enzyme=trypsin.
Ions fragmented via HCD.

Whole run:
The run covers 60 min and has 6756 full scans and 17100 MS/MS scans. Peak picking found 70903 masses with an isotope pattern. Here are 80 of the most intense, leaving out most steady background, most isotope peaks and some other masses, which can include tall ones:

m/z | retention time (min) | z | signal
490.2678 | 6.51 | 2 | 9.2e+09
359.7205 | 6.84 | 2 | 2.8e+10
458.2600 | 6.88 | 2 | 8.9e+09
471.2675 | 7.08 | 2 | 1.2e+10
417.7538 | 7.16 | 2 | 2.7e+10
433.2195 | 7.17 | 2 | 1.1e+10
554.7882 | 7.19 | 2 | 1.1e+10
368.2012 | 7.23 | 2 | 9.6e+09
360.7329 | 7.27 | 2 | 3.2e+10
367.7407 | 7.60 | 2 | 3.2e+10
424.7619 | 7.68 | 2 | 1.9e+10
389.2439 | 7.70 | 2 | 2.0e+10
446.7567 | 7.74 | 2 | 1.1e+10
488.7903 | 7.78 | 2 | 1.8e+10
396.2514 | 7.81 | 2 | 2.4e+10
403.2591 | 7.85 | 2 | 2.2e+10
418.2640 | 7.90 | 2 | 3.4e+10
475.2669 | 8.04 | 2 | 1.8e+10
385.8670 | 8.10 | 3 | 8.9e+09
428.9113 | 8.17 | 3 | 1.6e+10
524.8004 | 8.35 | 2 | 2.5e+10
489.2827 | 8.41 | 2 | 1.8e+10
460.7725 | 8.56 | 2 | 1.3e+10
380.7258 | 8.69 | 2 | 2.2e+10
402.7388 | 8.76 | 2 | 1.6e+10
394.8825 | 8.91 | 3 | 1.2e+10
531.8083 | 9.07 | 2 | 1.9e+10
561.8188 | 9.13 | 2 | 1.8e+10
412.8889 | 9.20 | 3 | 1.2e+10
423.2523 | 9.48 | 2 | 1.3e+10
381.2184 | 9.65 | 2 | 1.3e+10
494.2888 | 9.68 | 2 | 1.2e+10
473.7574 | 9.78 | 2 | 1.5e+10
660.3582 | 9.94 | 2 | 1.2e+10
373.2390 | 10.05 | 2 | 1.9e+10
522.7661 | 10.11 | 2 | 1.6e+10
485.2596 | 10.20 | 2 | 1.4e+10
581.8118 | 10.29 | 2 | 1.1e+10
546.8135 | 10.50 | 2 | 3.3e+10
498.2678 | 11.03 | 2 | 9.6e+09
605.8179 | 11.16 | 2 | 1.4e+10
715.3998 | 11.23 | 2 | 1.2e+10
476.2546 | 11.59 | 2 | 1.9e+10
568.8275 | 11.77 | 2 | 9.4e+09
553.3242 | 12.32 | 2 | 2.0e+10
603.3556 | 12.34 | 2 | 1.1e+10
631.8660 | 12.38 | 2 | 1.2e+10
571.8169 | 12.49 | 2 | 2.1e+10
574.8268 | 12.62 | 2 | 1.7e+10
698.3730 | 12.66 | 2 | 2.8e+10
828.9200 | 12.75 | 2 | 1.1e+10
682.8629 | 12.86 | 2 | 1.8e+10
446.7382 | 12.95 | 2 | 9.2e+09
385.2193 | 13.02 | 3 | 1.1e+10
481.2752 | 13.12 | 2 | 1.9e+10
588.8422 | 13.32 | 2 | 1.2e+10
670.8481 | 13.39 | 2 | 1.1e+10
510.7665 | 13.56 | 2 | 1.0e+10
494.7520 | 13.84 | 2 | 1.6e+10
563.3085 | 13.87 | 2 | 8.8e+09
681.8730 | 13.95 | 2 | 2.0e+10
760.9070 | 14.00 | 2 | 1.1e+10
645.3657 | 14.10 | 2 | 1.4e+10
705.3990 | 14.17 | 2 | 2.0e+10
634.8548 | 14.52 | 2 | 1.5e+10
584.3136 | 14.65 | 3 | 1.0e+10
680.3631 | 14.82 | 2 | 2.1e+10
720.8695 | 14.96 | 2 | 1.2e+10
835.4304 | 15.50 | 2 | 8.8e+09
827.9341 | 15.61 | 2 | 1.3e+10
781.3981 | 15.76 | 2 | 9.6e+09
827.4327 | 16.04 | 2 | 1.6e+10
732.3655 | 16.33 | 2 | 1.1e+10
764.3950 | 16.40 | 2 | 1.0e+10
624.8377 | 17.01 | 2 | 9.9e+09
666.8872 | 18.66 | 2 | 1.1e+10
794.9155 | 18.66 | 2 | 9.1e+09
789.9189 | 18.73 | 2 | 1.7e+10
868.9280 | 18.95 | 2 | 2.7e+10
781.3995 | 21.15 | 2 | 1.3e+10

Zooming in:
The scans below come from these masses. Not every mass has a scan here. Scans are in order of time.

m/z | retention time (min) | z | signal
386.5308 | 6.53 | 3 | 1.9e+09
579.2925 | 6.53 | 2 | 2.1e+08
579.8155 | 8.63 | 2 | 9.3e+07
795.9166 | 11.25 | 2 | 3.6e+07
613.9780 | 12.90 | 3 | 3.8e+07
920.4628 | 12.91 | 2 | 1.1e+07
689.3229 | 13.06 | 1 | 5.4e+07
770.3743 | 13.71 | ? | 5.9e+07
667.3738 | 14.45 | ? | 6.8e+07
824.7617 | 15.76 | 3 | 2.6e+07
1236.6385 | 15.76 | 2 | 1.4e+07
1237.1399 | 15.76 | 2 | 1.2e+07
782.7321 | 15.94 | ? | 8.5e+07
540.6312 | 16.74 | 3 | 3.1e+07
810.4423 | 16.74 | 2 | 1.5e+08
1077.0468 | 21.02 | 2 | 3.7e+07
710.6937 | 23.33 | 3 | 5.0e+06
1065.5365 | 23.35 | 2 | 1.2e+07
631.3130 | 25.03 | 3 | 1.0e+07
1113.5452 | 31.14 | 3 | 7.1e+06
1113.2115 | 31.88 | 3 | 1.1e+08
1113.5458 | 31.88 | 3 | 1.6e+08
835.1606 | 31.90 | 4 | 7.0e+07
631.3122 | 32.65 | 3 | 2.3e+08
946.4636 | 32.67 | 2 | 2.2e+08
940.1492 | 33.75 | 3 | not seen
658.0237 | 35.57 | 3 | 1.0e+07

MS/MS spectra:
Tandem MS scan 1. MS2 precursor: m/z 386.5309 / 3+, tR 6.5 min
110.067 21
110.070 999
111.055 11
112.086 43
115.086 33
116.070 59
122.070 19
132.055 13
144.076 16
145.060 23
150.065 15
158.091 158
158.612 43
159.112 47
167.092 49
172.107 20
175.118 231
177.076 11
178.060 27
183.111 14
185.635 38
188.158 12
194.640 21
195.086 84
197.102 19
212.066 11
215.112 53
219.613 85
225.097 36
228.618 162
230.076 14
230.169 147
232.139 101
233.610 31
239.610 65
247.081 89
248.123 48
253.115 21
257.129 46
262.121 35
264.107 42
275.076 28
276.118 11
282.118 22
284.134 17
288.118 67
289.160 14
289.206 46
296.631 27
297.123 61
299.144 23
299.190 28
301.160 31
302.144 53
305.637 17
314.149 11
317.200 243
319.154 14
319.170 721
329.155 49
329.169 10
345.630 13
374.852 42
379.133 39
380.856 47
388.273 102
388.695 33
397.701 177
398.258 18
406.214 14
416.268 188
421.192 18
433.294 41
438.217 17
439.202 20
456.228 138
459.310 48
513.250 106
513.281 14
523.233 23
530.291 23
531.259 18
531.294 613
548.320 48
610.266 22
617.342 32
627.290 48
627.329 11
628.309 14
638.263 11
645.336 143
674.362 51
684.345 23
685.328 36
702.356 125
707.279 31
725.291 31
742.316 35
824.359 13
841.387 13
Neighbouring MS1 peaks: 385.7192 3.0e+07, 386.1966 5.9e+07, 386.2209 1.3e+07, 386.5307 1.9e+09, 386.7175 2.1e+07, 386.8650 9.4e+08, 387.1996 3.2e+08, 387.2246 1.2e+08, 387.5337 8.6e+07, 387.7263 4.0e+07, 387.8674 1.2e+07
Best match: (tmt)-SVDNGHSGR
Match confidence: high
Fragment matches: 110.07 is imm H | 112.09 is imm R-NH3 | 145.06 is internal SG | 158.09 is y1-NH3 | 167.09 is internal GH-CO | 175.12 is y1 | 195.09 is internal GH | 197.10 is internal HS-CO | 215.11 is y2-NH3 | 219.61 is y4-H2O++ | 225.10 is internal HS | 228.62 is y4++ | 230.08 is internal DN | 230.17 is cleaved tag | 232.14 is y2 | 248.12 is y5-H2O++ | 257.13 is y5++ | 264.11 is internal GHS-H2O | 282.12 is internal GHS | 289.21 is a1 | 301.16 is y3-H2O | 302.14 is y3-NH3 | 305.64 is y6-NH3++ | 314.15 is y6++ | 317.20 is b1 | 319.17 is y3 | 380.86 is precursor-NH3+++ | 388.27 is a2 | 398.26 is b2-H2O | 416.27 is b2 | 421.19 is y8++ | 438.22 is y4-H2O | 439.20 is y4-NH3 | 456.23 is y4 | 513.25 is y5 | 513.28 is b3-H2O | 531.29 is b3 | 610.27 is y6-NH3 | 617.34 is a4 | 627.29 is y6 | 627.33 is b4-H2O | 628.31 is b4-NH3 | 645.34 is b4 | 674.36 is a5 | 684.35 is b5-H2O | 685.33 is b5-NH3 | 702.36 is b5 | 725.29 is y7-NH3 | 742.32 is y7 | 824.36 is y8-NH3 | 841.39 is y8

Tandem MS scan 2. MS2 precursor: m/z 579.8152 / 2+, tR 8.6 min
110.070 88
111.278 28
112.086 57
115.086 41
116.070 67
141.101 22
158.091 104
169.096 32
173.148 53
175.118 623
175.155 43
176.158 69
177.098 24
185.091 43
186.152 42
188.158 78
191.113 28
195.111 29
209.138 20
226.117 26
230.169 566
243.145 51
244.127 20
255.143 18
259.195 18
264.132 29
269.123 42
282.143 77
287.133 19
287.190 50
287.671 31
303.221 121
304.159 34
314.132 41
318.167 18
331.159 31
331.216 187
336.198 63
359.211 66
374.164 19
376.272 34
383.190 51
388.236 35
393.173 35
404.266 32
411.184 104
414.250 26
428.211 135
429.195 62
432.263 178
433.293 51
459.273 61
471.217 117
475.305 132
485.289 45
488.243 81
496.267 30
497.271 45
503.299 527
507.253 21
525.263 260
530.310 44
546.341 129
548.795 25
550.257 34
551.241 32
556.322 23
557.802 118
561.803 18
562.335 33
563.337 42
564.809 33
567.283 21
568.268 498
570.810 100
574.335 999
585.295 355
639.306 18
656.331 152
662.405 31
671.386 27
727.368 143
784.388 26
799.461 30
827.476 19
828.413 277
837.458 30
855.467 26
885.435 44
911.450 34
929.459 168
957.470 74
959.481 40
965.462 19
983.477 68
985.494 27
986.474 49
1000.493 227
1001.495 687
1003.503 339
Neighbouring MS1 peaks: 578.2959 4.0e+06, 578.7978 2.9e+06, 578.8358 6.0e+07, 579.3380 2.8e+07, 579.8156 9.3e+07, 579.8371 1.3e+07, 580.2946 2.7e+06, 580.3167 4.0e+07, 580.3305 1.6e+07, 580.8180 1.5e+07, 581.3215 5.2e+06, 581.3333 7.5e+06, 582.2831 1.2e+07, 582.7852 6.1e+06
Best match: (tmt)-TTAAPPSER
Match confidence: high
Fragment matches: 112.09 is imm R-NH3 | 141.10 is internal AP-CO | 158.09 is y1-NH3 | 169.10 is internal AP | 175.12 is y1 | 185.09 is internal PS | 195.11 is internal PP | 226.12 is internal TAA-H2O | 230.17 is cleaved tag | 244.13 is internal TAA | 264.13 is internal PPS-H2O | 282.14 is internal PPS | 287.13 is y2-NH3 | 303.22 is a1 | 304.16 is y2 | 314.13 is internal PSE | 331.22 is b1 | 374.16 is y3-NH3 | 404.27 is a2 | 411.18 is internal PPSE | 414.25 is b2-H2O | 432.26 is b2 | 471.22 is y4-NH3 | 475.31 is a3 | 485.29 is b3-H2O | 488.24 is y4 | 503.30 is b3 | 546.34 is a4 | 556.32 is b4-H2O | 567.28 is y5-H2O | 568.27 is y5-NH3 | 570.81 is precursor-H2O++ | 574.34 is b4 | 585.30 is y5 | 639.31 is y6-NH3 | 656.33 is y6 | 671.39 is b5 | 727.37 is y7 | 827.48 is a7 | 828.41 is y8 | 837.46 is b7-H2O | 855.47 is b7

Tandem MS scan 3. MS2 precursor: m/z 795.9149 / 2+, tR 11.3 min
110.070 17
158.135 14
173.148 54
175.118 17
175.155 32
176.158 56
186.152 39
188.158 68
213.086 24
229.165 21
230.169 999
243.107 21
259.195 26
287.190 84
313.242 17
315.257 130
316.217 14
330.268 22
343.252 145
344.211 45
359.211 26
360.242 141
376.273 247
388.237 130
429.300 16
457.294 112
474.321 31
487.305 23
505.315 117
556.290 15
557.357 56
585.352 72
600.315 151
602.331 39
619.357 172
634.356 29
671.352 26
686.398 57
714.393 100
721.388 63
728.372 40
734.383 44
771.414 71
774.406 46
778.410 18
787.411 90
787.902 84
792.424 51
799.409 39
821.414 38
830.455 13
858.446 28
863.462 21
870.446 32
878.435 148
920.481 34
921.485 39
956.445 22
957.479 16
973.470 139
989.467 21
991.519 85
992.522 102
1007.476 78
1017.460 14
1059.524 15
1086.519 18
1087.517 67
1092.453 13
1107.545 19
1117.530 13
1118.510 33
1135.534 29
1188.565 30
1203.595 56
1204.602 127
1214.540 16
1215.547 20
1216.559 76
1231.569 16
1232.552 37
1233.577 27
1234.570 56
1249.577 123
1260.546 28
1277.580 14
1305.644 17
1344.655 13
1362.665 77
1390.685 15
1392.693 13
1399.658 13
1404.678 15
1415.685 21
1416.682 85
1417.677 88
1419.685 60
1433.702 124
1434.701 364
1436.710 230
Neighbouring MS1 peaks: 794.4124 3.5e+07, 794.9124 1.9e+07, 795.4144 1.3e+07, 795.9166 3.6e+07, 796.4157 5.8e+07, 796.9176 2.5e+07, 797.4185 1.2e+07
Best match: (tmt)-GTPDAGAASEEK(tmt)
Match confidence: high
Fragment matches: 230.17 is cleaved tag | 259.20 is a1 | 287.19 is b1 | 360.24 is a2 | 376.27 is y1 | 388.24 is b2 | 457.29 is a3 | 487.31 is y2-H2O | 505.32 is y2 | 600.32 is b4 | 634.36 is y3 | 671.35 is b5 | 721.39 is y4 | 728.37 is b6 | 771.41 is a7 | 787.41 is precursor-NH3++ | 792.42 is y5 | 799.41 is b7 | 863.46 is y6 | 870.45 is b8 | 920.48 is y7 | 921.49 is y7 M+1 | 957.48 is b9 | 991.52 is y8 | 992.52 is y8 M+1 | 1086.52 is b10 | 1203.60 is y10

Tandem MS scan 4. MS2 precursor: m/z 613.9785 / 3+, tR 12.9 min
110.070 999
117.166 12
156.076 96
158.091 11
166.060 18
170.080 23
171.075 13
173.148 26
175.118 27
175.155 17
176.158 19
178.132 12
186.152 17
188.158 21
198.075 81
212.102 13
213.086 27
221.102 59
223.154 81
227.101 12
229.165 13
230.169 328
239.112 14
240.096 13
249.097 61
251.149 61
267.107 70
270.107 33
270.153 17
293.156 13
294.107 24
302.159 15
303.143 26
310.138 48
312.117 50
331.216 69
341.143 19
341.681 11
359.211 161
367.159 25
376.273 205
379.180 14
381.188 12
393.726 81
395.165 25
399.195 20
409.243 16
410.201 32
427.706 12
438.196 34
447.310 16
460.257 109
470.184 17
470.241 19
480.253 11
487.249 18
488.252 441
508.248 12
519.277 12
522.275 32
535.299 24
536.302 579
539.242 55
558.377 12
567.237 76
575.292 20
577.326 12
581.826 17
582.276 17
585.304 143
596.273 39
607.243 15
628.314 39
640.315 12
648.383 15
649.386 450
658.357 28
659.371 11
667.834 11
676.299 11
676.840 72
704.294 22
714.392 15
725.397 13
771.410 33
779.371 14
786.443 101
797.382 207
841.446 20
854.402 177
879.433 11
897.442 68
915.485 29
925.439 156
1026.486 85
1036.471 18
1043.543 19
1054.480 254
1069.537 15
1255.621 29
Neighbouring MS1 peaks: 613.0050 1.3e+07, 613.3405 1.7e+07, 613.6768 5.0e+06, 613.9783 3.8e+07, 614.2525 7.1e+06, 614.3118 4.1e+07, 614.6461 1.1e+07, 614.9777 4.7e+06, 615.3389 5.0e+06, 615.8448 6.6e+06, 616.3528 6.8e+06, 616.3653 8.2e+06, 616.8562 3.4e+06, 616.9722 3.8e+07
Best match: (tmt)-EEPPDGAEHLC(cam)K(tmt)
Match confidence: high
Fragment matches: 110.07 is imm H | 213.09 is internal PD | 223.15 is internal HL-CO | 227.10 is internal EP | 230.17 is cleaved tag | 239.11 is internal EH-CO | 249.10 is internal EH-H2O | 251.15 is internal HL | 267.11 is internal EH | 270.11 is internal PDG | 310.14 is internal PPD | 331.22 is a1 | 341.14 is internal PDGA | 359.21 is b1 | 367.16 is internal PPDG | 376.27 is y1 | 393.73 is y4++ | 395.17 is internal GAEH | 438.20 is internal PPDGA | 460.26 is a2 | 470.18 is internal PDGAE | 470.24 is b2-H2O | 488.25 is b2 | 519.28 is y2-NH3 | 522.28 is y7++ | 536.30 is y2 | 567.24 is internal PPDGAE | 585.30 is b3 | 596.27 is b9++ | 607.24 is internal PDGAEH | 628.31 is y9++ | 649.39 is y3 | 667.83 is y10-H2O++ | 676.84 is y10++ | 779.37 is b5-H2O | 786.44 is y4 | 797.38 is b5 | 854.40 is b6 | 897.44 is a7 | 915.49 is y5 | 925.44 is b7 | 1026.49 is a8 | 1036.47 is b8-H2O | 1043.54 is y7 | 1054.48 is b8 | 1255.62 is y9

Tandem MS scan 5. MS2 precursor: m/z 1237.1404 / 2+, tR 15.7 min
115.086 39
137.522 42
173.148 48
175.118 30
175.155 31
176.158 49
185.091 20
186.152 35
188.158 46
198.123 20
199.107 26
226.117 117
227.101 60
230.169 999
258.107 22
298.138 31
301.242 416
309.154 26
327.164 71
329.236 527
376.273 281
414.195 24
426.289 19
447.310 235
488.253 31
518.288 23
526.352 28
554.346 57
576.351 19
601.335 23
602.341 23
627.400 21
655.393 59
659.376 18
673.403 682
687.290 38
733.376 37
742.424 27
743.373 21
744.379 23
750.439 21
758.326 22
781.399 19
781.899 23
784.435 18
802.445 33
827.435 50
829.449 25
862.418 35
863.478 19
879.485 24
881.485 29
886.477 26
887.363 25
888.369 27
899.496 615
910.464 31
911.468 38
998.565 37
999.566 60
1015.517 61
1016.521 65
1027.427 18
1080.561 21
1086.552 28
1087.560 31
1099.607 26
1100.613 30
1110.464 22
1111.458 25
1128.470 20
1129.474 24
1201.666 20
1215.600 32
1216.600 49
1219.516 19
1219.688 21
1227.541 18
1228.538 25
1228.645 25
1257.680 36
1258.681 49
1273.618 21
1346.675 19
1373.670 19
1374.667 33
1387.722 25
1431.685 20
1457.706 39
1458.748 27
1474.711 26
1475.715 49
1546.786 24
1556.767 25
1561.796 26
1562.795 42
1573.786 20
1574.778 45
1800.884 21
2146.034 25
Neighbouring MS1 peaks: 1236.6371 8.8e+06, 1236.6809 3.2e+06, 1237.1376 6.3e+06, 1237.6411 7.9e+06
Best match: (tmt)-VPQTSSGEAEGTTVPEPEAK(tmt) at M+1
Match confidence: high
Fragment matches: 198.12 is internal PQ-CO | 199.11 is internal PE-CO | 226.12 is internal PQ | 227.10 is internal PE | 230.17 is cleaved tag | 258.11 is internal GEA | 298.14 is internal PEA | 301.24 is a1 | 309.15 is internal PQT-H2O | 327.16 is internal PQT | 329.24 is b1 | 376.27 is y1 | 414.20 is internal PQTS | 426.29 is b2 | 447.31 is y2 | 526.35 is a3 | 554.35 is b3 | 576.35 is y3 | 627.40 is a4 | 655.39 is b4 | 673.40 is y4 | 742.42 is b5 | 784.44 is y5-H2O | 802.45 is y5 | 829.45 is b6 | 881.49 is y6-H2O | 886.48 is b7 | 899.50 is y6 | 998.57 is y7 | 999.57 is y7 M+1 | 1015.52 is b8 | 1016.52 is b8 M+1 | 1086.55 is b9 | 1087.56 is b9 M+1 | 1099.61 is y8 | 1100.61 is y8 M+1 | 1215.60 is b10 | 1216.60 is b10 M+1 | 1257.68 is y10 | 1258.68 is y10 M+1 | 1373.67 is b12 | 1374.67 is b12 M+1 | 1474.71 is b13 | 1475.72 is b13 M+1 | 1573.79 is b14 | 1574.78 is b14 M+1

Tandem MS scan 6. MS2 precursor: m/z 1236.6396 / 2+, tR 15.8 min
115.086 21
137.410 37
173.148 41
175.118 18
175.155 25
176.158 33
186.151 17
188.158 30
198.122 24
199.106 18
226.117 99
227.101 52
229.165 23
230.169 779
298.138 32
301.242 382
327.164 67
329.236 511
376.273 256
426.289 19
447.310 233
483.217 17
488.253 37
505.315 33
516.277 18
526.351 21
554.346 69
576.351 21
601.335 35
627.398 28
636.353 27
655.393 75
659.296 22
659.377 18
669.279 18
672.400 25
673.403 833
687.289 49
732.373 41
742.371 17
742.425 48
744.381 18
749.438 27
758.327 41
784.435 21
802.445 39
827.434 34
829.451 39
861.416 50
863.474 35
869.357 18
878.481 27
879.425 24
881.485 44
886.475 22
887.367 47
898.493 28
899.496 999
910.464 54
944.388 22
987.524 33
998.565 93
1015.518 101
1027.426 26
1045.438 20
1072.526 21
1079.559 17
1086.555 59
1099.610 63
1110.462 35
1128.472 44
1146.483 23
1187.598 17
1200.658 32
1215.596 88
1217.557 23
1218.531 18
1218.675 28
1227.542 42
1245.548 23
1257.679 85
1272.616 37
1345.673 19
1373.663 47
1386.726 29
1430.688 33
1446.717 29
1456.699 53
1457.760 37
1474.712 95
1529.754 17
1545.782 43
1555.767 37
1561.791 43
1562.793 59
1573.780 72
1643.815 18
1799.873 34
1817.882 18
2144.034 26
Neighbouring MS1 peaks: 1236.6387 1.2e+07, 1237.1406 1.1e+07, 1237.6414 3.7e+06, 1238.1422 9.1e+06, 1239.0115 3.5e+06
Best match: (tmt)-VPQTSSGEAEGTTVPEPEAK(tmt)
Match confidence: high
Fragment matches: 198.12 is internal PQ-CO | 199.11 is internal PE-CO | 226.12 is internal PQ | 227.10 is internal PE | 230.17 is cleaved tag | 298.14 is internal PEA | 301.24 is a1 | 327.16 is internal PQT | 329.24 is b1 | 376.27 is y1 | 426.29 is b2 | 447.31 is y2 | 526.35 is a3 | 554.35 is b3 | 576.35 is y3 | 627.40 is a4 | 655.39 is b4 | 673.40 is y4 | 742.43 is b5 | 784.44 is y5-H2O | 802.45 is y5 | 829.45 is b6 | 881.49 is y6-H2O | 886.48 is b7 | 899.50 is y6 | 987.52 is a8 | 998.57 is y7 | 1015.52 is b8 | 1072.53 is y19++ | 1086.56 is b9 | 1099.61 is y8 | 1187.60 is a10 | 1200.66 is y9 | 1215.60 is b10 | 1257.68 is y10 | 1272.62 is b11 | 1345.67 is a12 | 1373.66 is b12 | 1386.73 is y11 | 1446.72 is a13 | 1456.70 is b13-H2O | 1457.76 is y12 | 1474.71 is b13 | 1545.78 is a14 | 1555.77 is b14-H2O | 1573.78 is b14 | 1643.82 is y14 | 1799.87 is b16 | 1817.88 is y16 | 2144.03 is y19

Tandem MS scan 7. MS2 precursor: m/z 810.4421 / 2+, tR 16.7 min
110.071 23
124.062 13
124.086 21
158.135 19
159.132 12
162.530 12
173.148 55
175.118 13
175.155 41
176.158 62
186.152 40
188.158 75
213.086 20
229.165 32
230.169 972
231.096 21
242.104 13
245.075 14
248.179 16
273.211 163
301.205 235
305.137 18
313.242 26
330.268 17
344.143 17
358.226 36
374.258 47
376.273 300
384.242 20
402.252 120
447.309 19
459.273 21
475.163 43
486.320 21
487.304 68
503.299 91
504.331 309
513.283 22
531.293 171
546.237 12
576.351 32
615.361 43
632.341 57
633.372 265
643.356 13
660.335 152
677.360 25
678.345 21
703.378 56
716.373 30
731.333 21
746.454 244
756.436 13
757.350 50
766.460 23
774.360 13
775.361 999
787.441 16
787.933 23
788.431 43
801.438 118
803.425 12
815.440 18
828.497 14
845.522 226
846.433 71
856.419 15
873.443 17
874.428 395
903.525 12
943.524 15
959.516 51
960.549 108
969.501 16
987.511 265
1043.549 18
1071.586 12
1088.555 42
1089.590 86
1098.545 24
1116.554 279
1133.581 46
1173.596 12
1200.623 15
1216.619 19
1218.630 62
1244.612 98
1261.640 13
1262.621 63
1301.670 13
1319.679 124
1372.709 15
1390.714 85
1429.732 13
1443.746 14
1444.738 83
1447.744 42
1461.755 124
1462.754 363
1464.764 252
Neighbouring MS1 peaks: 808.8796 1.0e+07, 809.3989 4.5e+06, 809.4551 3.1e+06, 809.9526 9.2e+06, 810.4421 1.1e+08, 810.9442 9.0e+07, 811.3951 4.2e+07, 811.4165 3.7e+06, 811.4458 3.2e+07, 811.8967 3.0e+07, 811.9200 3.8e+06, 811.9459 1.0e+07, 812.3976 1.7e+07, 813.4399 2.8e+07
Best match: (tmt)-ATEEDVLEQK(tmt)
Match confidence: high
Fragment matches: 213.09 is internal TE-H2O | 230.17 is cleaved tag | 231.10 is internal TE | 245.08 is internal ED | 273.21 is a1 | 301.21 is b1 | 344.14 is internal EDV | 374.26 is a2 | 376.27 is y1 | 384.24 is b2-H2O | 402.25 is b2 | 475.16 is internal TEED | 486.32 is y2-H2O | 487.30 is y2-NH3 | 503.30 is a3 | 504.33 is y2 | 513.28 is b3-H2O | 531.29 is b3 | 615.36 is y3-H2O | 632.34 is a4 | 633.37 is y3 | 660.34 is b4 | 746.45 is y4 | 757.35 is b5-H2O | 775.36 is b5 | 801.44 is precursor-H2O++ | 828.50 is y5-NH3 | 845.52 is y5 | 846.43 is a6 | 856.42 is b6-H2O | 874.43 is b6 | 943.52 is y6-NH3 | 959.52 is a7 | 960.55 is y6 | 969.50 is b7-H2O | 987.51 is b7 | 1071.59 is y7-H2O | 1088.56 is a8 | 1089.59 is y7 | 1098.55 is b8-H2O | 1116.55 is b8 | 1200.62 is y8-H2O | 1216.62 is a9 | 1218.63 is y8 | 1244.61 is b9 | 1301.67 is y9-H2O | 1319.68 is y9

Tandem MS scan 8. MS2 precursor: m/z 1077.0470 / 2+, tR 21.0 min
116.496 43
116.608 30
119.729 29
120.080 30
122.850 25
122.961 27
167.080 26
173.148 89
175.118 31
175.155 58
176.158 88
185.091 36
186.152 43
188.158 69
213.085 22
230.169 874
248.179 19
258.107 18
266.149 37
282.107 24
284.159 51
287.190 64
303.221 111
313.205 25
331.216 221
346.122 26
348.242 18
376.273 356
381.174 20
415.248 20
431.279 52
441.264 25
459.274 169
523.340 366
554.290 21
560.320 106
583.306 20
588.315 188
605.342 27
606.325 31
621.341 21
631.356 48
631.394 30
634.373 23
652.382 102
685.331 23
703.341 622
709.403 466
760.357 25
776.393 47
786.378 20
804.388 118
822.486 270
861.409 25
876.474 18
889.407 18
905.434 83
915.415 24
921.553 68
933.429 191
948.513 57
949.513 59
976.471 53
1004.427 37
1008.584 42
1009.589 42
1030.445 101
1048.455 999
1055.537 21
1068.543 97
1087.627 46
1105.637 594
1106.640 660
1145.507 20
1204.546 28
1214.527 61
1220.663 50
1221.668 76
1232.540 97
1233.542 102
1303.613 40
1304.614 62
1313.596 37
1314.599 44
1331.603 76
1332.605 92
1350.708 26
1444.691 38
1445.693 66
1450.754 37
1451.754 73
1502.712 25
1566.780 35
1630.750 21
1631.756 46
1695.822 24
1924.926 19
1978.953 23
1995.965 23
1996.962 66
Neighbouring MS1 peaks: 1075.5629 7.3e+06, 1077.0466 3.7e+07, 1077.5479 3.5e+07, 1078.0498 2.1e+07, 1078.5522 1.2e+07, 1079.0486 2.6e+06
Best match: (tmt)-TQEDTEDPSVIGEFK(tmt)
Match confidence: high
Fragment matches: 120.08 is imm F | 167.08 is internal PS-H2O | 185.09 is internal PS | 213.09 is internal DP | 230.17 is cleaved tag | 258.11 is internal QE | 266.15 is internal PSV-H2O | 284.16 is internal PSV | 303.22 is a1 | 331.22 is b1 | 346.12 is internal EDT | 376.27 is y1 | 431.28 is a2 | 441.26 is b2-H2O | 459.27 is b2 | 523.34 is y2 | 560.32 is a3 | 583.31 is internal PSVIGE | 588.32 is b3 | 634.37 is y3-H2O | 652.38 is y3 | 685.33 is b4-H2O | 703.34 is b4 | 709.40 is y4 | 776.39 is a5 | 786.38 is b5-H2O | 804.39 is b5 | 822.49 is y5 | 905.43 is a6 | 915.42 is b6-H2O | 921.55 is y6 | 933.43 is b6 | 1008.58 is y7 | 1009.59 is y7 M+1 | 1030.45 is b7-H2O | 1048.46 is b7 | 1068.54 is precursor-NH3++ | 1087.63 is y8-H2O | 1105.64 is y8 | 1106.64 is y8 M+1 | 1145.51 is b8 | 1204.55 is a9 | 1214.53 is b9-H2O | 1220.66 is y9 | 1232.54 is b9 | 1233.54 is b9 M+1 | 1303.61 is a10 | 1304.61 is a10 M+1 | 1313.60 is b10-H2O | 1314.60 is b10-H2O M+1 | 1331.60 is b10 | 1332.61 is b10 M+1 | 1444.69 is b11 | 1445.69 is b11 M+1 | 1450.75 is y11 | 1630.75 is b13

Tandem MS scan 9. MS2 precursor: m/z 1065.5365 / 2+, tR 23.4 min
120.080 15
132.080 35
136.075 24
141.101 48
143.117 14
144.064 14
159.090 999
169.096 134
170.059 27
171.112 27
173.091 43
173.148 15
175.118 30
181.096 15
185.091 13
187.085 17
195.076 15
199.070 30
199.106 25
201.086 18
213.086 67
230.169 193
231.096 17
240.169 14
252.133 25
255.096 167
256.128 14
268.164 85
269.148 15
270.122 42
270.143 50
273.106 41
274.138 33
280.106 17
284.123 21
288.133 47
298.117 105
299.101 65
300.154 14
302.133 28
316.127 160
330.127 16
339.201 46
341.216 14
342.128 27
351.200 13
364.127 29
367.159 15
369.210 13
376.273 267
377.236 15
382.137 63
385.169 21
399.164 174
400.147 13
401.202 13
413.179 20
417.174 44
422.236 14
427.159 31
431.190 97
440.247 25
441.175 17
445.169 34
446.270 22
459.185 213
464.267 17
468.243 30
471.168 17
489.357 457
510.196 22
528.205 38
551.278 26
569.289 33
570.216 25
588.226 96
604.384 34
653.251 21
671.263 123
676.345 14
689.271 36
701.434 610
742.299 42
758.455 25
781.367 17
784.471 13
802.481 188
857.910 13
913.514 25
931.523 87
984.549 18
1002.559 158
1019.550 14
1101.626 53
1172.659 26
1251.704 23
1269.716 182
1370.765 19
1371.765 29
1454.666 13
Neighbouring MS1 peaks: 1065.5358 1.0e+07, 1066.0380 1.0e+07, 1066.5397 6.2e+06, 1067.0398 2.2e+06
Best match: (ac)-TEWETATPAVAETPDIK(tmt)
Match confidence: high
Fragment matches: 141.10 is internal PA-CO | 143.12 is internal AV-CO | 144.06 is b1 | 159.09 is imm W | 169.10 is internal PA | 171.11 is internal AV | 173.09 is internal TA | 181.10 is internal TP-H2O | 185.09 is internal PD-CO | 199.11 is internal TP | 201.09 is internal AE | 213.09 is internal PD | 230.17 is cleaved tag | 231.10 is internal ET | 252.13 is internal ATP-H2O | 255.10 is b2-H2O | 256.13 is internal TAT-H2O | 268.16 is internal PAV | 270.14 is internal ATP | 273.11 is b2 | 274.14 is internal TAT | 284.12 is internal ETA-H2O | 288.13 is internal EW-CO | 298.12 is internal EW-H2O | 300.15 is internal VAE | 302.13 is internal ETA | 316.13 is internal EW | 339.20 is internal PAVA | 369.21 is internal TPAV | 376.27 is y1 | 399.16 is internal WET-H2O | 401.20 is internal VAET | 417.17 is internal WET | 427.16 is internal EWE-H2O | 431.19 is a3 | 441.18 is b3-H2O | 445.17 is internal EWE | 459.19 is b3 | 468.24 is internal PAVAE | 489.36 is y2 | 569.29 is internal PAVAET | 570.22 is b4-H2O | 588.23 is b4 | 604.38 is y3 | 671.26 is b5-H2O | 689.27 is b5 | 701.43 is y4 | 742.30 is b6-H2O | 784.47 is y5-H2O | 802.48 is y5 | 913.51 is y6-H2O | 931.52 is y6 | 984.55 is y7-H2O | 1002.56 is y7 | 1101.63 is y8 | 1172.66 is y9 | 1251.70 is y10-H2O | 1269.72 is y10 | 1370.77 is y11 | 1371.77 is y11 M+1

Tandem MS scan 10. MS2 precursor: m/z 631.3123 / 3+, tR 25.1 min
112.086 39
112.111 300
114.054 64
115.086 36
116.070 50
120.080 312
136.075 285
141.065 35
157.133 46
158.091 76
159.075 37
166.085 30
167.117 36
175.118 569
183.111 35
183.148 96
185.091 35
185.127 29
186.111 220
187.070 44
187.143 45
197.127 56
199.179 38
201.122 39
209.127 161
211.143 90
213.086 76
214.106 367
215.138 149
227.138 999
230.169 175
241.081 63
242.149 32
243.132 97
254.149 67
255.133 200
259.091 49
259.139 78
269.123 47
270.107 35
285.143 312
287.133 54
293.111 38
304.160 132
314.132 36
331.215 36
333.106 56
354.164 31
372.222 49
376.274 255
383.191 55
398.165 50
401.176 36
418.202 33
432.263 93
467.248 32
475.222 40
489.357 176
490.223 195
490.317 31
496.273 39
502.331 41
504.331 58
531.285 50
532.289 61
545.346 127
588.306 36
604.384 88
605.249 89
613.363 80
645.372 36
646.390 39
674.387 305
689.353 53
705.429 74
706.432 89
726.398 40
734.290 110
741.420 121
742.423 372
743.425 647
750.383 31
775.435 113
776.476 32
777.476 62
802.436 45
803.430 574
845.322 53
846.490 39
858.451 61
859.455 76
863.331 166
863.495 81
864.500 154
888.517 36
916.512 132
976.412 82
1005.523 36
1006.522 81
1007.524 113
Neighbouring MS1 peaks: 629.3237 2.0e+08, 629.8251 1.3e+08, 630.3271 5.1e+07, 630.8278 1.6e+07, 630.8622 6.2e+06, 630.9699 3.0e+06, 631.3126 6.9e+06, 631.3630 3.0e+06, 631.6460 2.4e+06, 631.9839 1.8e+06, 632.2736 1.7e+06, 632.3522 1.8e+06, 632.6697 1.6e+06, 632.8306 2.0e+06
Best match: (tmt)-TTLEELLEEDGEER
Match confidence: high
Fragment matches: 112.09 is imm R-NH3 | 158.09 is y1-NH3 | 175.12 is y1 | 230.17 is cleaved tag | 287.13 is y2-NH3 | 304.16 is y2 | 331.22 is b1 | 432.26 is b2 | 490.22 is y4 | 545.35 is b3 | 605.25 is y5 | 646.39 is a4 | 674.39 is b4 | 734.29 is y6 | 775.44 is a5 | 803.43 is b5 | 845.32 is y7-H2O | 863.33 is y7 | 888.52 is a6 | 916.51 is b6 | 976.41 is y8

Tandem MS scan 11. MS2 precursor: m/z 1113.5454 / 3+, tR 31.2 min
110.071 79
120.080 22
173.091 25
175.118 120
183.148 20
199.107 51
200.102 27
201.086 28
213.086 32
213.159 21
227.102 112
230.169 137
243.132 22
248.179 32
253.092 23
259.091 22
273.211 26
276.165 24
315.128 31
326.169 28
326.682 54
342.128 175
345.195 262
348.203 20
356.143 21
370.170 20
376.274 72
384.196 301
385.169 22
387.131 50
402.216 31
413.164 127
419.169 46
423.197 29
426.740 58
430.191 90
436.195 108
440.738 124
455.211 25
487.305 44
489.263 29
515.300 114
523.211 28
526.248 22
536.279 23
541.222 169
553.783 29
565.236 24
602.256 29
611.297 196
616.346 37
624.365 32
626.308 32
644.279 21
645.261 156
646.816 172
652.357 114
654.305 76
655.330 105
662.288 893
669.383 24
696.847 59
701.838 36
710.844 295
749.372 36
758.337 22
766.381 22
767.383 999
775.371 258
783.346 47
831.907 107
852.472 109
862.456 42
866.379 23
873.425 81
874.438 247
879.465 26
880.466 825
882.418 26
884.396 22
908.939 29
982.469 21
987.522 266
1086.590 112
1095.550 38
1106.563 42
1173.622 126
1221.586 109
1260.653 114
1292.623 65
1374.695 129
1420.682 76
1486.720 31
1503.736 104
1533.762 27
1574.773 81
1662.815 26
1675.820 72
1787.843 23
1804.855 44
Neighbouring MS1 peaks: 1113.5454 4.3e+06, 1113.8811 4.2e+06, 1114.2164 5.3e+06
Best match: (tmt)-DGIHDIPEDAQLETAENSSVIVIPEC(cam)TR at M+1
Match confidence: high
Fragment matches: 110.07 is imm H | 173.09 is internal TA | 175.12 is y1 | 199.11 is internal PE-CO | 200.10 is internal AQ | 201.09 is internal AE | 213.16 is internal VI | 227.10 is internal PE | 230.17 is cleaved tag | 243.13 is internal LE | 253.09 is internal HD | 276.17 is y2 | 315.13 is internal DAQ | 326.17 is internal DIP | 326.68 is b4++ | 342.13 is internal PED | 345.20 is b1 | 384.20 is b5++ | 387.13 is internal PEC(cam) | 402.22 is b2 | 413.16 is internal PEDA | 419.17 is y3-NH3 | 423.20 is internal GIHD | 436.20 is y3 | 440.74 is b6++ | 455.21 is internal DIPE | 487.31 is a3 | 489.26 is b7++ | 515.30 is b3 | 541.22 is internal PEDAQ | 553.78 is b8++ | 565.24 is y4 | 611.30 is b9++ | 624.37 is a4 | 644.28 is y5-H2O | 645.26 is y5-NH3 | 646.82 is b10++ | 652.36 is b4 | 654.31 is internal PEDAQL | 662.29 is y5 | 701.84 is b11-H2O++ | 710.84 is b11++ | 749.37 is b5-H2O | 758.34 is y6-NH3 | 767.38 is b5 | 775.37 is y6 | 831.91 is b13++ | 852.47 is a6 | 862.46 is b6-H2O | 873.43 is b14-H2O++ | 874.44 is y7 | 880.47 is b6 | 908.94 is b15-H2O++ | 982.47 is b16++ | 987.52 is y8 | 1086.59 is y9 | 1106.56 is b8 | 1173.62 is y10 | 1221.59 is b9 | 1260.65 is y11 | 1292.62 is b10 | 1374.70 is y12 | 1420.68 is b11 | 1486.72 is y13-NH3 | 1503.74 is y13 | 1533.76 is b12 | 1574.77 is y14 | 1662.82 is b13 | 1675.82 is y15 | 1787.84 is y16-NH3 | 1804.86 is y16

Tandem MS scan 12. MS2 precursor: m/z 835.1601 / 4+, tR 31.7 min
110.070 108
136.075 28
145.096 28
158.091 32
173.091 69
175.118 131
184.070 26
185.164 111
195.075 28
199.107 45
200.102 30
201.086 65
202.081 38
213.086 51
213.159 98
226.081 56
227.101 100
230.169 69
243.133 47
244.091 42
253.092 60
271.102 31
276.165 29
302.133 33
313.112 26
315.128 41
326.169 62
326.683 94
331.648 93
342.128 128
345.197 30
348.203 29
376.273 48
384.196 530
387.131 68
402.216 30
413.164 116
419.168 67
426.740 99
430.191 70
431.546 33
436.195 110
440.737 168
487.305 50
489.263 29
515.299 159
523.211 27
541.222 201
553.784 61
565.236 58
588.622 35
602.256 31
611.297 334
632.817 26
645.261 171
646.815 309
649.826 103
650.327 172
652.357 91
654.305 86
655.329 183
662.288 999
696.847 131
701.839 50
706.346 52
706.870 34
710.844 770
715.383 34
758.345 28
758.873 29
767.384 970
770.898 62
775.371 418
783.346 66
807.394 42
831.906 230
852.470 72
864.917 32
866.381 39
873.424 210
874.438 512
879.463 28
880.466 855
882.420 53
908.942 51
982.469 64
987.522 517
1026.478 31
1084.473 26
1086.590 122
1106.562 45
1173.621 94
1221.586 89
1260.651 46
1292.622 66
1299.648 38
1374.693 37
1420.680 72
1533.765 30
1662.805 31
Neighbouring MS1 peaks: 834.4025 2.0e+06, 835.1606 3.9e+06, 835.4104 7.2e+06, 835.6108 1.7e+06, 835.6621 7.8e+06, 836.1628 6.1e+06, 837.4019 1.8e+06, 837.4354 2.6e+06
Best match: (tmt)-DGIHDIPEDAQLETAENSSVIVIPEC(cam)TR
Match confidence: high
Fragment matches: 110.07 is imm H | 145.10 is internal TA-CO | 158.09 is y1-NH3 | 173.09 is internal TA | 175.12 is y1 | 184.07 is internal NS-H2O | 185.16 is internal VI-CO | 199.11 is internal PE-CO | 200.10 is internal AQ | 201.09 is internal AE | 202.08 is internal NS | 213.16 is internal VI | 226.08 is internal EN-H2O | 227.10 is internal PE | 230.17 is cleaved tag | 243.13 is internal LE | 244.09 is internal EN | 253.09 is internal HD | 276.17 is y2 | 302.13 is internal ETA | 315.13 is internal DAQ | 326.17 is internal DIP | 326.68 is b4++ | 331.65 is y5++ | 342.13 is internal PED | 345.20 is b1 | 384.20 is b5++ | 387.13 is internal PEC(cam) | 402.22 is b2 | 413.16 is internal PEDA | 419.17 is y3-NH3 | 436.20 is y3 | 440.74 is b6++ | 487.31 is a3 | 489.26 is b7++ | 515.30 is b3 | 541.22 is internal PEDAQ | 553.78 is b8++ | 565.24 is y4 | 611.30 is b9++ | 645.26 is y5-NH3 | 646.82 is b10++ | 652.36 is b4 | 654.31 is internal PEDAQL | 662.29 is y5 | 701.84 is b11-H2O++ | 710.84 is b11++ | 758.35 is y6-NH3 | 758.87 is b12-NH3++ | 767.38 is b5 | 775.37 is y6 | 831.91 is b13++ | 852.47 is a6 | 873.42 is b14-H2O++ | 874.44 is y7 | 880.47 is b6 | 908.94 is b15-H2O++ | 982.47 is b16++ | 987.52 is y8 | 1086.59 is y9 | 1106.56 is b8 | 1173.62 is y10 | 1221.59 is b9 | 1260.65 is y11 | 1292.62 is b10 | 1374.69 is y12 | 1420.68 is b11 | 1533.77 is b12 | 1662.81 is b13

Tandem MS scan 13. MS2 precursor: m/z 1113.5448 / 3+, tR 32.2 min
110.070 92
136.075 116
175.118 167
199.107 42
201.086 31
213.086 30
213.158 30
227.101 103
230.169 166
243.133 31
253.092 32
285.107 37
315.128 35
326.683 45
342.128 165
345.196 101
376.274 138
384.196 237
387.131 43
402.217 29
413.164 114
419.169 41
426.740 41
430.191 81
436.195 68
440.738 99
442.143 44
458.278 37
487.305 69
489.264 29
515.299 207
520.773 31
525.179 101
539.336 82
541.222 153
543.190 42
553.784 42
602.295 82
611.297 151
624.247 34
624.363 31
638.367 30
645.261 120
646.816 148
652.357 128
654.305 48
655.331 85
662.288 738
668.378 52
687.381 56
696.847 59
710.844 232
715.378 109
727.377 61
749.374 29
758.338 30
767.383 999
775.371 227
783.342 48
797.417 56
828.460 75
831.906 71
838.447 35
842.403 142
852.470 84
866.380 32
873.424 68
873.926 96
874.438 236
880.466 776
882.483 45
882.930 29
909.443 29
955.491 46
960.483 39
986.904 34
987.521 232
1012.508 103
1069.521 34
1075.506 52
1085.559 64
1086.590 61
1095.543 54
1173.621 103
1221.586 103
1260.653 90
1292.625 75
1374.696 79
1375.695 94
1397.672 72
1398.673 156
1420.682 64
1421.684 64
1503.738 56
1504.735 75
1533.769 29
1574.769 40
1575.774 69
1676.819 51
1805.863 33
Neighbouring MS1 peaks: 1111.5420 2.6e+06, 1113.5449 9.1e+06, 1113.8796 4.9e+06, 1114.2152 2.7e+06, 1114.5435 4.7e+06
Best match: (tmt)-DGIHDIPEDAQLETAENSSVIVIPEC(cam)TR at M+1
Match confidence: high
Fragment matches: 110.07 is imm H | 175.12 is y1 | 199.11 is internal PE-CO | 201.09 is internal AE | 213.16 is internal VI | 227.10 is internal PE | 230.17 is cleaved tag | 243.13 is internal LE | 253.09 is internal HD | 315.13 is internal DAQ | 326.68 is b4++ | 342.13 is internal PED | 345.20 is b1 | 384.20 is b5++ | 387.13 is internal PEC(cam) | 402.22 is b2 | 413.16 is internal PEDA | 419.17 is y3-NH3 | 436.20 is y3 | 440.74 is b6++ | 487.31 is a3 | 489.26 is b7++ | 515.30 is b3 | 541.22 is internal PEDAQ | 553.78 is b8++ | 602.30 is b9-H2O++ | 611.30 is b9++ | 624.36 is a4 | 645.26 is y5-NH3 | 646.82 is b10++ | 652.36 is b4 | 654.31 is internal PEDAQL | 662.29 is y5 | 710.84 is b11++ | 749.37 is b5-H2O | 758.34 is y6-NH3 | 767.38 is b5 | 775.37 is y6 | 831.91 is b13++ | 852.47 is a6 | 873.42 is b14-H2O++ | 873.93 is b14-H2O++ M+1 | 874.44 is y7 | 880.47 is b6 | 909.44 is b15-NH3++ | 987.52 is y8 | 1086.59 is y9 | 1173.62 is y10 | 1221.59 is b9 | 1260.65 is y11 | 1292.63 is b10 | 1374.70 is y12 | 1375.70 is y12 M+1 | 1420.68 is b11 | 1421.68 is b11 M+1 | 1503.74 is y13 | 1504.74 is y13 M+1 | 1533.77 is b12 | 1574.77 is y14 | 1575.77 is y14 M+1

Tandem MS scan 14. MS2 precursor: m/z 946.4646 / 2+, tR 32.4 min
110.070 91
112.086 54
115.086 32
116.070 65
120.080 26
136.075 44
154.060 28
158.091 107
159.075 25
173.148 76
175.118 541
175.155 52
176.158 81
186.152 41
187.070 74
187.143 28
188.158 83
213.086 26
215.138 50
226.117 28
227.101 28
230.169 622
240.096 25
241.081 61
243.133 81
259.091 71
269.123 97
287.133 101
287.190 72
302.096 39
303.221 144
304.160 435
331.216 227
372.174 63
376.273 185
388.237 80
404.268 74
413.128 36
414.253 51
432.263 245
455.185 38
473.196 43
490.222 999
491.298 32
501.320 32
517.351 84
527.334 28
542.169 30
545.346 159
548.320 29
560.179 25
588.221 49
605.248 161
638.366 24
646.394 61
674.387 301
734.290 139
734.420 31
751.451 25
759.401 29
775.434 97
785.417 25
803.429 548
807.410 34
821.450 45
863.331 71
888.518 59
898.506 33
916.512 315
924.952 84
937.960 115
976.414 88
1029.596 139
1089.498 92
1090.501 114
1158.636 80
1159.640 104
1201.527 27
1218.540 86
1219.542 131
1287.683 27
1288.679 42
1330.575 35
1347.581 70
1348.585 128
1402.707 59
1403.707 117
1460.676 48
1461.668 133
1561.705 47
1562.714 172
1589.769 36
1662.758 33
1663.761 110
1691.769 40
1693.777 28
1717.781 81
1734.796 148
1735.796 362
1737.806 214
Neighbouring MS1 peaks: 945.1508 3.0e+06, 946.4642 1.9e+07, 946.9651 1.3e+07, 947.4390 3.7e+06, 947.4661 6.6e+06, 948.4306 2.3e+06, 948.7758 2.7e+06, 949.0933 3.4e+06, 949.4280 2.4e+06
Same neutral mass as scan 10, at another charge, but 7 min later. Shared peaks include that scan's b6, y1, y2, y4, y5, y6, y7 and y8.
Best match: (tmt)-TTLEELLEEDGEER
Match confidence: high
Fragment matches: 112.09 is imm R-NH3 | 158.09 is y1-NH3 | 159.08 is internal GE-CO | 175.12 is y1 | 187.07 is internal GE | 187.14 is internal TL-CO | 215.14 is internal TL | 230.17 is cleaved tag | 241.08 is internal EE-H2O | 243.13 is internal LE | 259.09 is internal EE | 287.13 is y2-NH3 | 302.10 is internal EDG | 303.22 is a1 | 304.16 is y2 | 331.22 is b1 | 372.17 is internal LEE | 404.27 is a2 | 414.25 is b2-H2O | 432.26 is b2 | 473.20 is y4-NH3 | 490.22 is y4 | 517.35 is a3 | 527.33 is b3-H2O | 545.35 is b3 | 588.22 is y5-NH3 | 605.25 is y5 | 646.39 is a4 | 674.39 is b4 | 734.29 is y6 | 775.43 is a5 | 785.42 is b5-H2O | 803.43 is b5 | 863.33 is y7 | 888.52 is a6 | 898.51 is b6-H2O | 916.51 is b6 | 976.41 is y8 | 1029.60 is b7 | 1089.50 is y9 | 1090.50 is y9 M+1 | 1158.64 is b8 | 1159.64 is b8 M+1 | 1218.54 is y10 | 1287.68 is b9 | 1288.68 is b9 M+1 | 1347.58 is y11 | 1402.71 is b10 | 1460.68 is y12 | 1561.71 is y13

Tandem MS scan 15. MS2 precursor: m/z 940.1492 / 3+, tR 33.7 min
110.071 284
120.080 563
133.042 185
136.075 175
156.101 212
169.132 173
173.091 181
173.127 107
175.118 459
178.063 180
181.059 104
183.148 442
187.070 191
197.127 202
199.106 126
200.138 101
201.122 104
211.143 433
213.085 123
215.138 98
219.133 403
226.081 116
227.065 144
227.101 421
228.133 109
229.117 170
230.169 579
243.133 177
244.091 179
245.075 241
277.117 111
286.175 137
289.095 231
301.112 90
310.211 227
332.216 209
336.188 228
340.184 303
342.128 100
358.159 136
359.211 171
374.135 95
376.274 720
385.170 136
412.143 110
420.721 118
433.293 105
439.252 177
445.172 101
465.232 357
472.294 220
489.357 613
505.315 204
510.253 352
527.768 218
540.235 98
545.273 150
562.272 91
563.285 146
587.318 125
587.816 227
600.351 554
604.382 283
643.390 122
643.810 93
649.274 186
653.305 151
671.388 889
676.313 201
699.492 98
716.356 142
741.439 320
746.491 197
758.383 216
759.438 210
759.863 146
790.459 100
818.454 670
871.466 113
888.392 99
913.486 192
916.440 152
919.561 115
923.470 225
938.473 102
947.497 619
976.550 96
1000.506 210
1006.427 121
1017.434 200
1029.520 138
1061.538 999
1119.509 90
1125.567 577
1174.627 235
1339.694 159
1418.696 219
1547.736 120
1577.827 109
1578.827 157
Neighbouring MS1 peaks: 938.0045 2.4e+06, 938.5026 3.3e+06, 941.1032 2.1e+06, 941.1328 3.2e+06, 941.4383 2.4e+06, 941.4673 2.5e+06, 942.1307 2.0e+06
Best match: (tmt)-EVQDGIELQAGDEVEFSVILNQR at M+1
Match confidence: low
Fragment matches: 120.08 is imm F | 175.12 is y1 | 230.17 is cleaved tag | 359.21 is b1 | 643.39 is y5 | 716.36 is y12-NH3++ | 758.38 is b5 | 871.47 is b6 | 976.55 is y8 | 1000.51 is b7

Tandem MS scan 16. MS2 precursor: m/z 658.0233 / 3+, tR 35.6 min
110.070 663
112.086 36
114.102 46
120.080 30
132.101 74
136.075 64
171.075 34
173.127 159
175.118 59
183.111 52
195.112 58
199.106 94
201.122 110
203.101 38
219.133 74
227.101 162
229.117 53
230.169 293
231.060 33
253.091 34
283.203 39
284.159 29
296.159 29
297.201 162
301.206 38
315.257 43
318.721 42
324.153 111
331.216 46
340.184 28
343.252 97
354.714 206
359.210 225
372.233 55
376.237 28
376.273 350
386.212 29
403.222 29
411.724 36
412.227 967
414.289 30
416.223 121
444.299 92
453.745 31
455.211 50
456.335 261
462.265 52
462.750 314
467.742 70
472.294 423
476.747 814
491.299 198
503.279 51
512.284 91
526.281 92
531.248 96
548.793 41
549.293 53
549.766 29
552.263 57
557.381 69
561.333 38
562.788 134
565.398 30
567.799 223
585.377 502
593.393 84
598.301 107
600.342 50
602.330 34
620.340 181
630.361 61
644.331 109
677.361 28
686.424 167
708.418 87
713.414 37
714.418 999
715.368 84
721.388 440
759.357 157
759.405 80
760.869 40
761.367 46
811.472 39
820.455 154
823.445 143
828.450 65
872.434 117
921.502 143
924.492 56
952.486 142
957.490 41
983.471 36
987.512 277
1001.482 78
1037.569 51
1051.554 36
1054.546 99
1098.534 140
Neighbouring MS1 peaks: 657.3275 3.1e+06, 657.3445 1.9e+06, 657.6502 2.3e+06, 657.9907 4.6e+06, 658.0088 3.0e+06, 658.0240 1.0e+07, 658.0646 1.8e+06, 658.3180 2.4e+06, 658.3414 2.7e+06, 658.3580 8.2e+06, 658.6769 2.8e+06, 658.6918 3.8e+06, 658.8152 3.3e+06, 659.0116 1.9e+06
Best match: (tmt)-ILHDDEVTVTEDK(tmt)
Match confidence: high
Fragment matches: 110.07 is imm H | 173.13 is internal VT-CO | 183.11 is internal VT-H2O | 201.12 is internal VT | 229.12 is internal EV | 230.17 is cleaved tag | 231.06 is internal DD | 253.09 is internal HD | 297.20 is b3++ | 315.26 is a1 | 343.25 is b1 | 354.71 is b4++ | 376.27 is y1 | 403.22 is b5-H2O++ | 412.23 is b5++ | 456.34 is b2 | 467.74 is b6-H2O++ | 476.75 is b6++ | 491.30 is y2 | 526.28 is b7++ | 565.40 is a3 | 567.80 is b8-H2O++ | 593.39 is b3 | 602.33 is y3-H2O | 620.34 is y3 | 708.42 is b4 | 721.39 is y4 | 820.46 is y5 | 823.45 is b5 | 921.50 is y6 | 924.49 is a6 | 952.49 is b6 | 1051.55 is b7

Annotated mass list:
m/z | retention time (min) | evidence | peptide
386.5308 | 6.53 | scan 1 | (tmt)-SVDNGHSGR
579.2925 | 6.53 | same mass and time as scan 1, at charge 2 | (tmt)-SVDNGHSGR
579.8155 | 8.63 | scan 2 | (tmt)-TTAAPPSER
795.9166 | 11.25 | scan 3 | (tmt)-GTPDAGAASEEK(tmt)
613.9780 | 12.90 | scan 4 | (tmt)-EEPPDGAEHLC(cam)K(tmt)
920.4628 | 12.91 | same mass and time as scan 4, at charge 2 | (tmt)-EEPPDGAEHLC(cam)K(tmt)
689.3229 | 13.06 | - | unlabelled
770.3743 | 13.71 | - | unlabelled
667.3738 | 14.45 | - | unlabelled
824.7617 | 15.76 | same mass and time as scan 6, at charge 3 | (tmt)-VPQTSSGEAEGTTVPEPEAK(tmt)
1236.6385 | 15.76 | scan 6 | (tmt)-VPQTSSGEAEGTTVPEPEAK(tmt)
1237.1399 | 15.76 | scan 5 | (tmt)-VPQTSSGEAEGTTVPEPEAK(tmt) at M+1
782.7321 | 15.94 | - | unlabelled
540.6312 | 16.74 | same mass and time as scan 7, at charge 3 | (tmt)-ATEEDVLEQK(tmt)
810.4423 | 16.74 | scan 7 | (tmt)-ATEEDVLEQK(tmt)
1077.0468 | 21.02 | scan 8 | (tmt)-TQEDTEDPSVIGEFK(tmt)
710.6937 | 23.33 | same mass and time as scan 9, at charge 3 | (ac)-TEWETATPAVAETPDIK(tmt)
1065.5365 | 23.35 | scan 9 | (ac)-TEWETATPAVAETPDIK(tmt)
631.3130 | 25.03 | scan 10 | (tmt)-TTLEELLEEDGEER
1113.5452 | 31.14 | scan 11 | (tmt)-DGIHDIPEDAQLETAENSSVIVIPEC(cam)TR at M+1
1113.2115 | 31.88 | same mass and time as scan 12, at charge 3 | (tmt)-DGIHDIPEDAQLETAENSSVIVIPEC(cam)TR
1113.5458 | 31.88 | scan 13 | (tmt)-DGIHDIPEDAQLETAENSSVIVIPEC(cam)TR at M+1
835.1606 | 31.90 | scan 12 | (tmt)-DGIHDIPEDAQLETAENSSVIVIPEC(cam)TR
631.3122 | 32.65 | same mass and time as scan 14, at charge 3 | (tmt)-TTLEELLEEDGEER
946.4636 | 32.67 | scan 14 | (tmt)-TTLEELLEEDGEER
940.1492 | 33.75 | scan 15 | (tmt)-EVQDGIELQAGDEVEFSVILNQR at M+1 (uncertain)
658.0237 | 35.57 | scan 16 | (tmt)-ILHDDEVTVTEDK(tmt)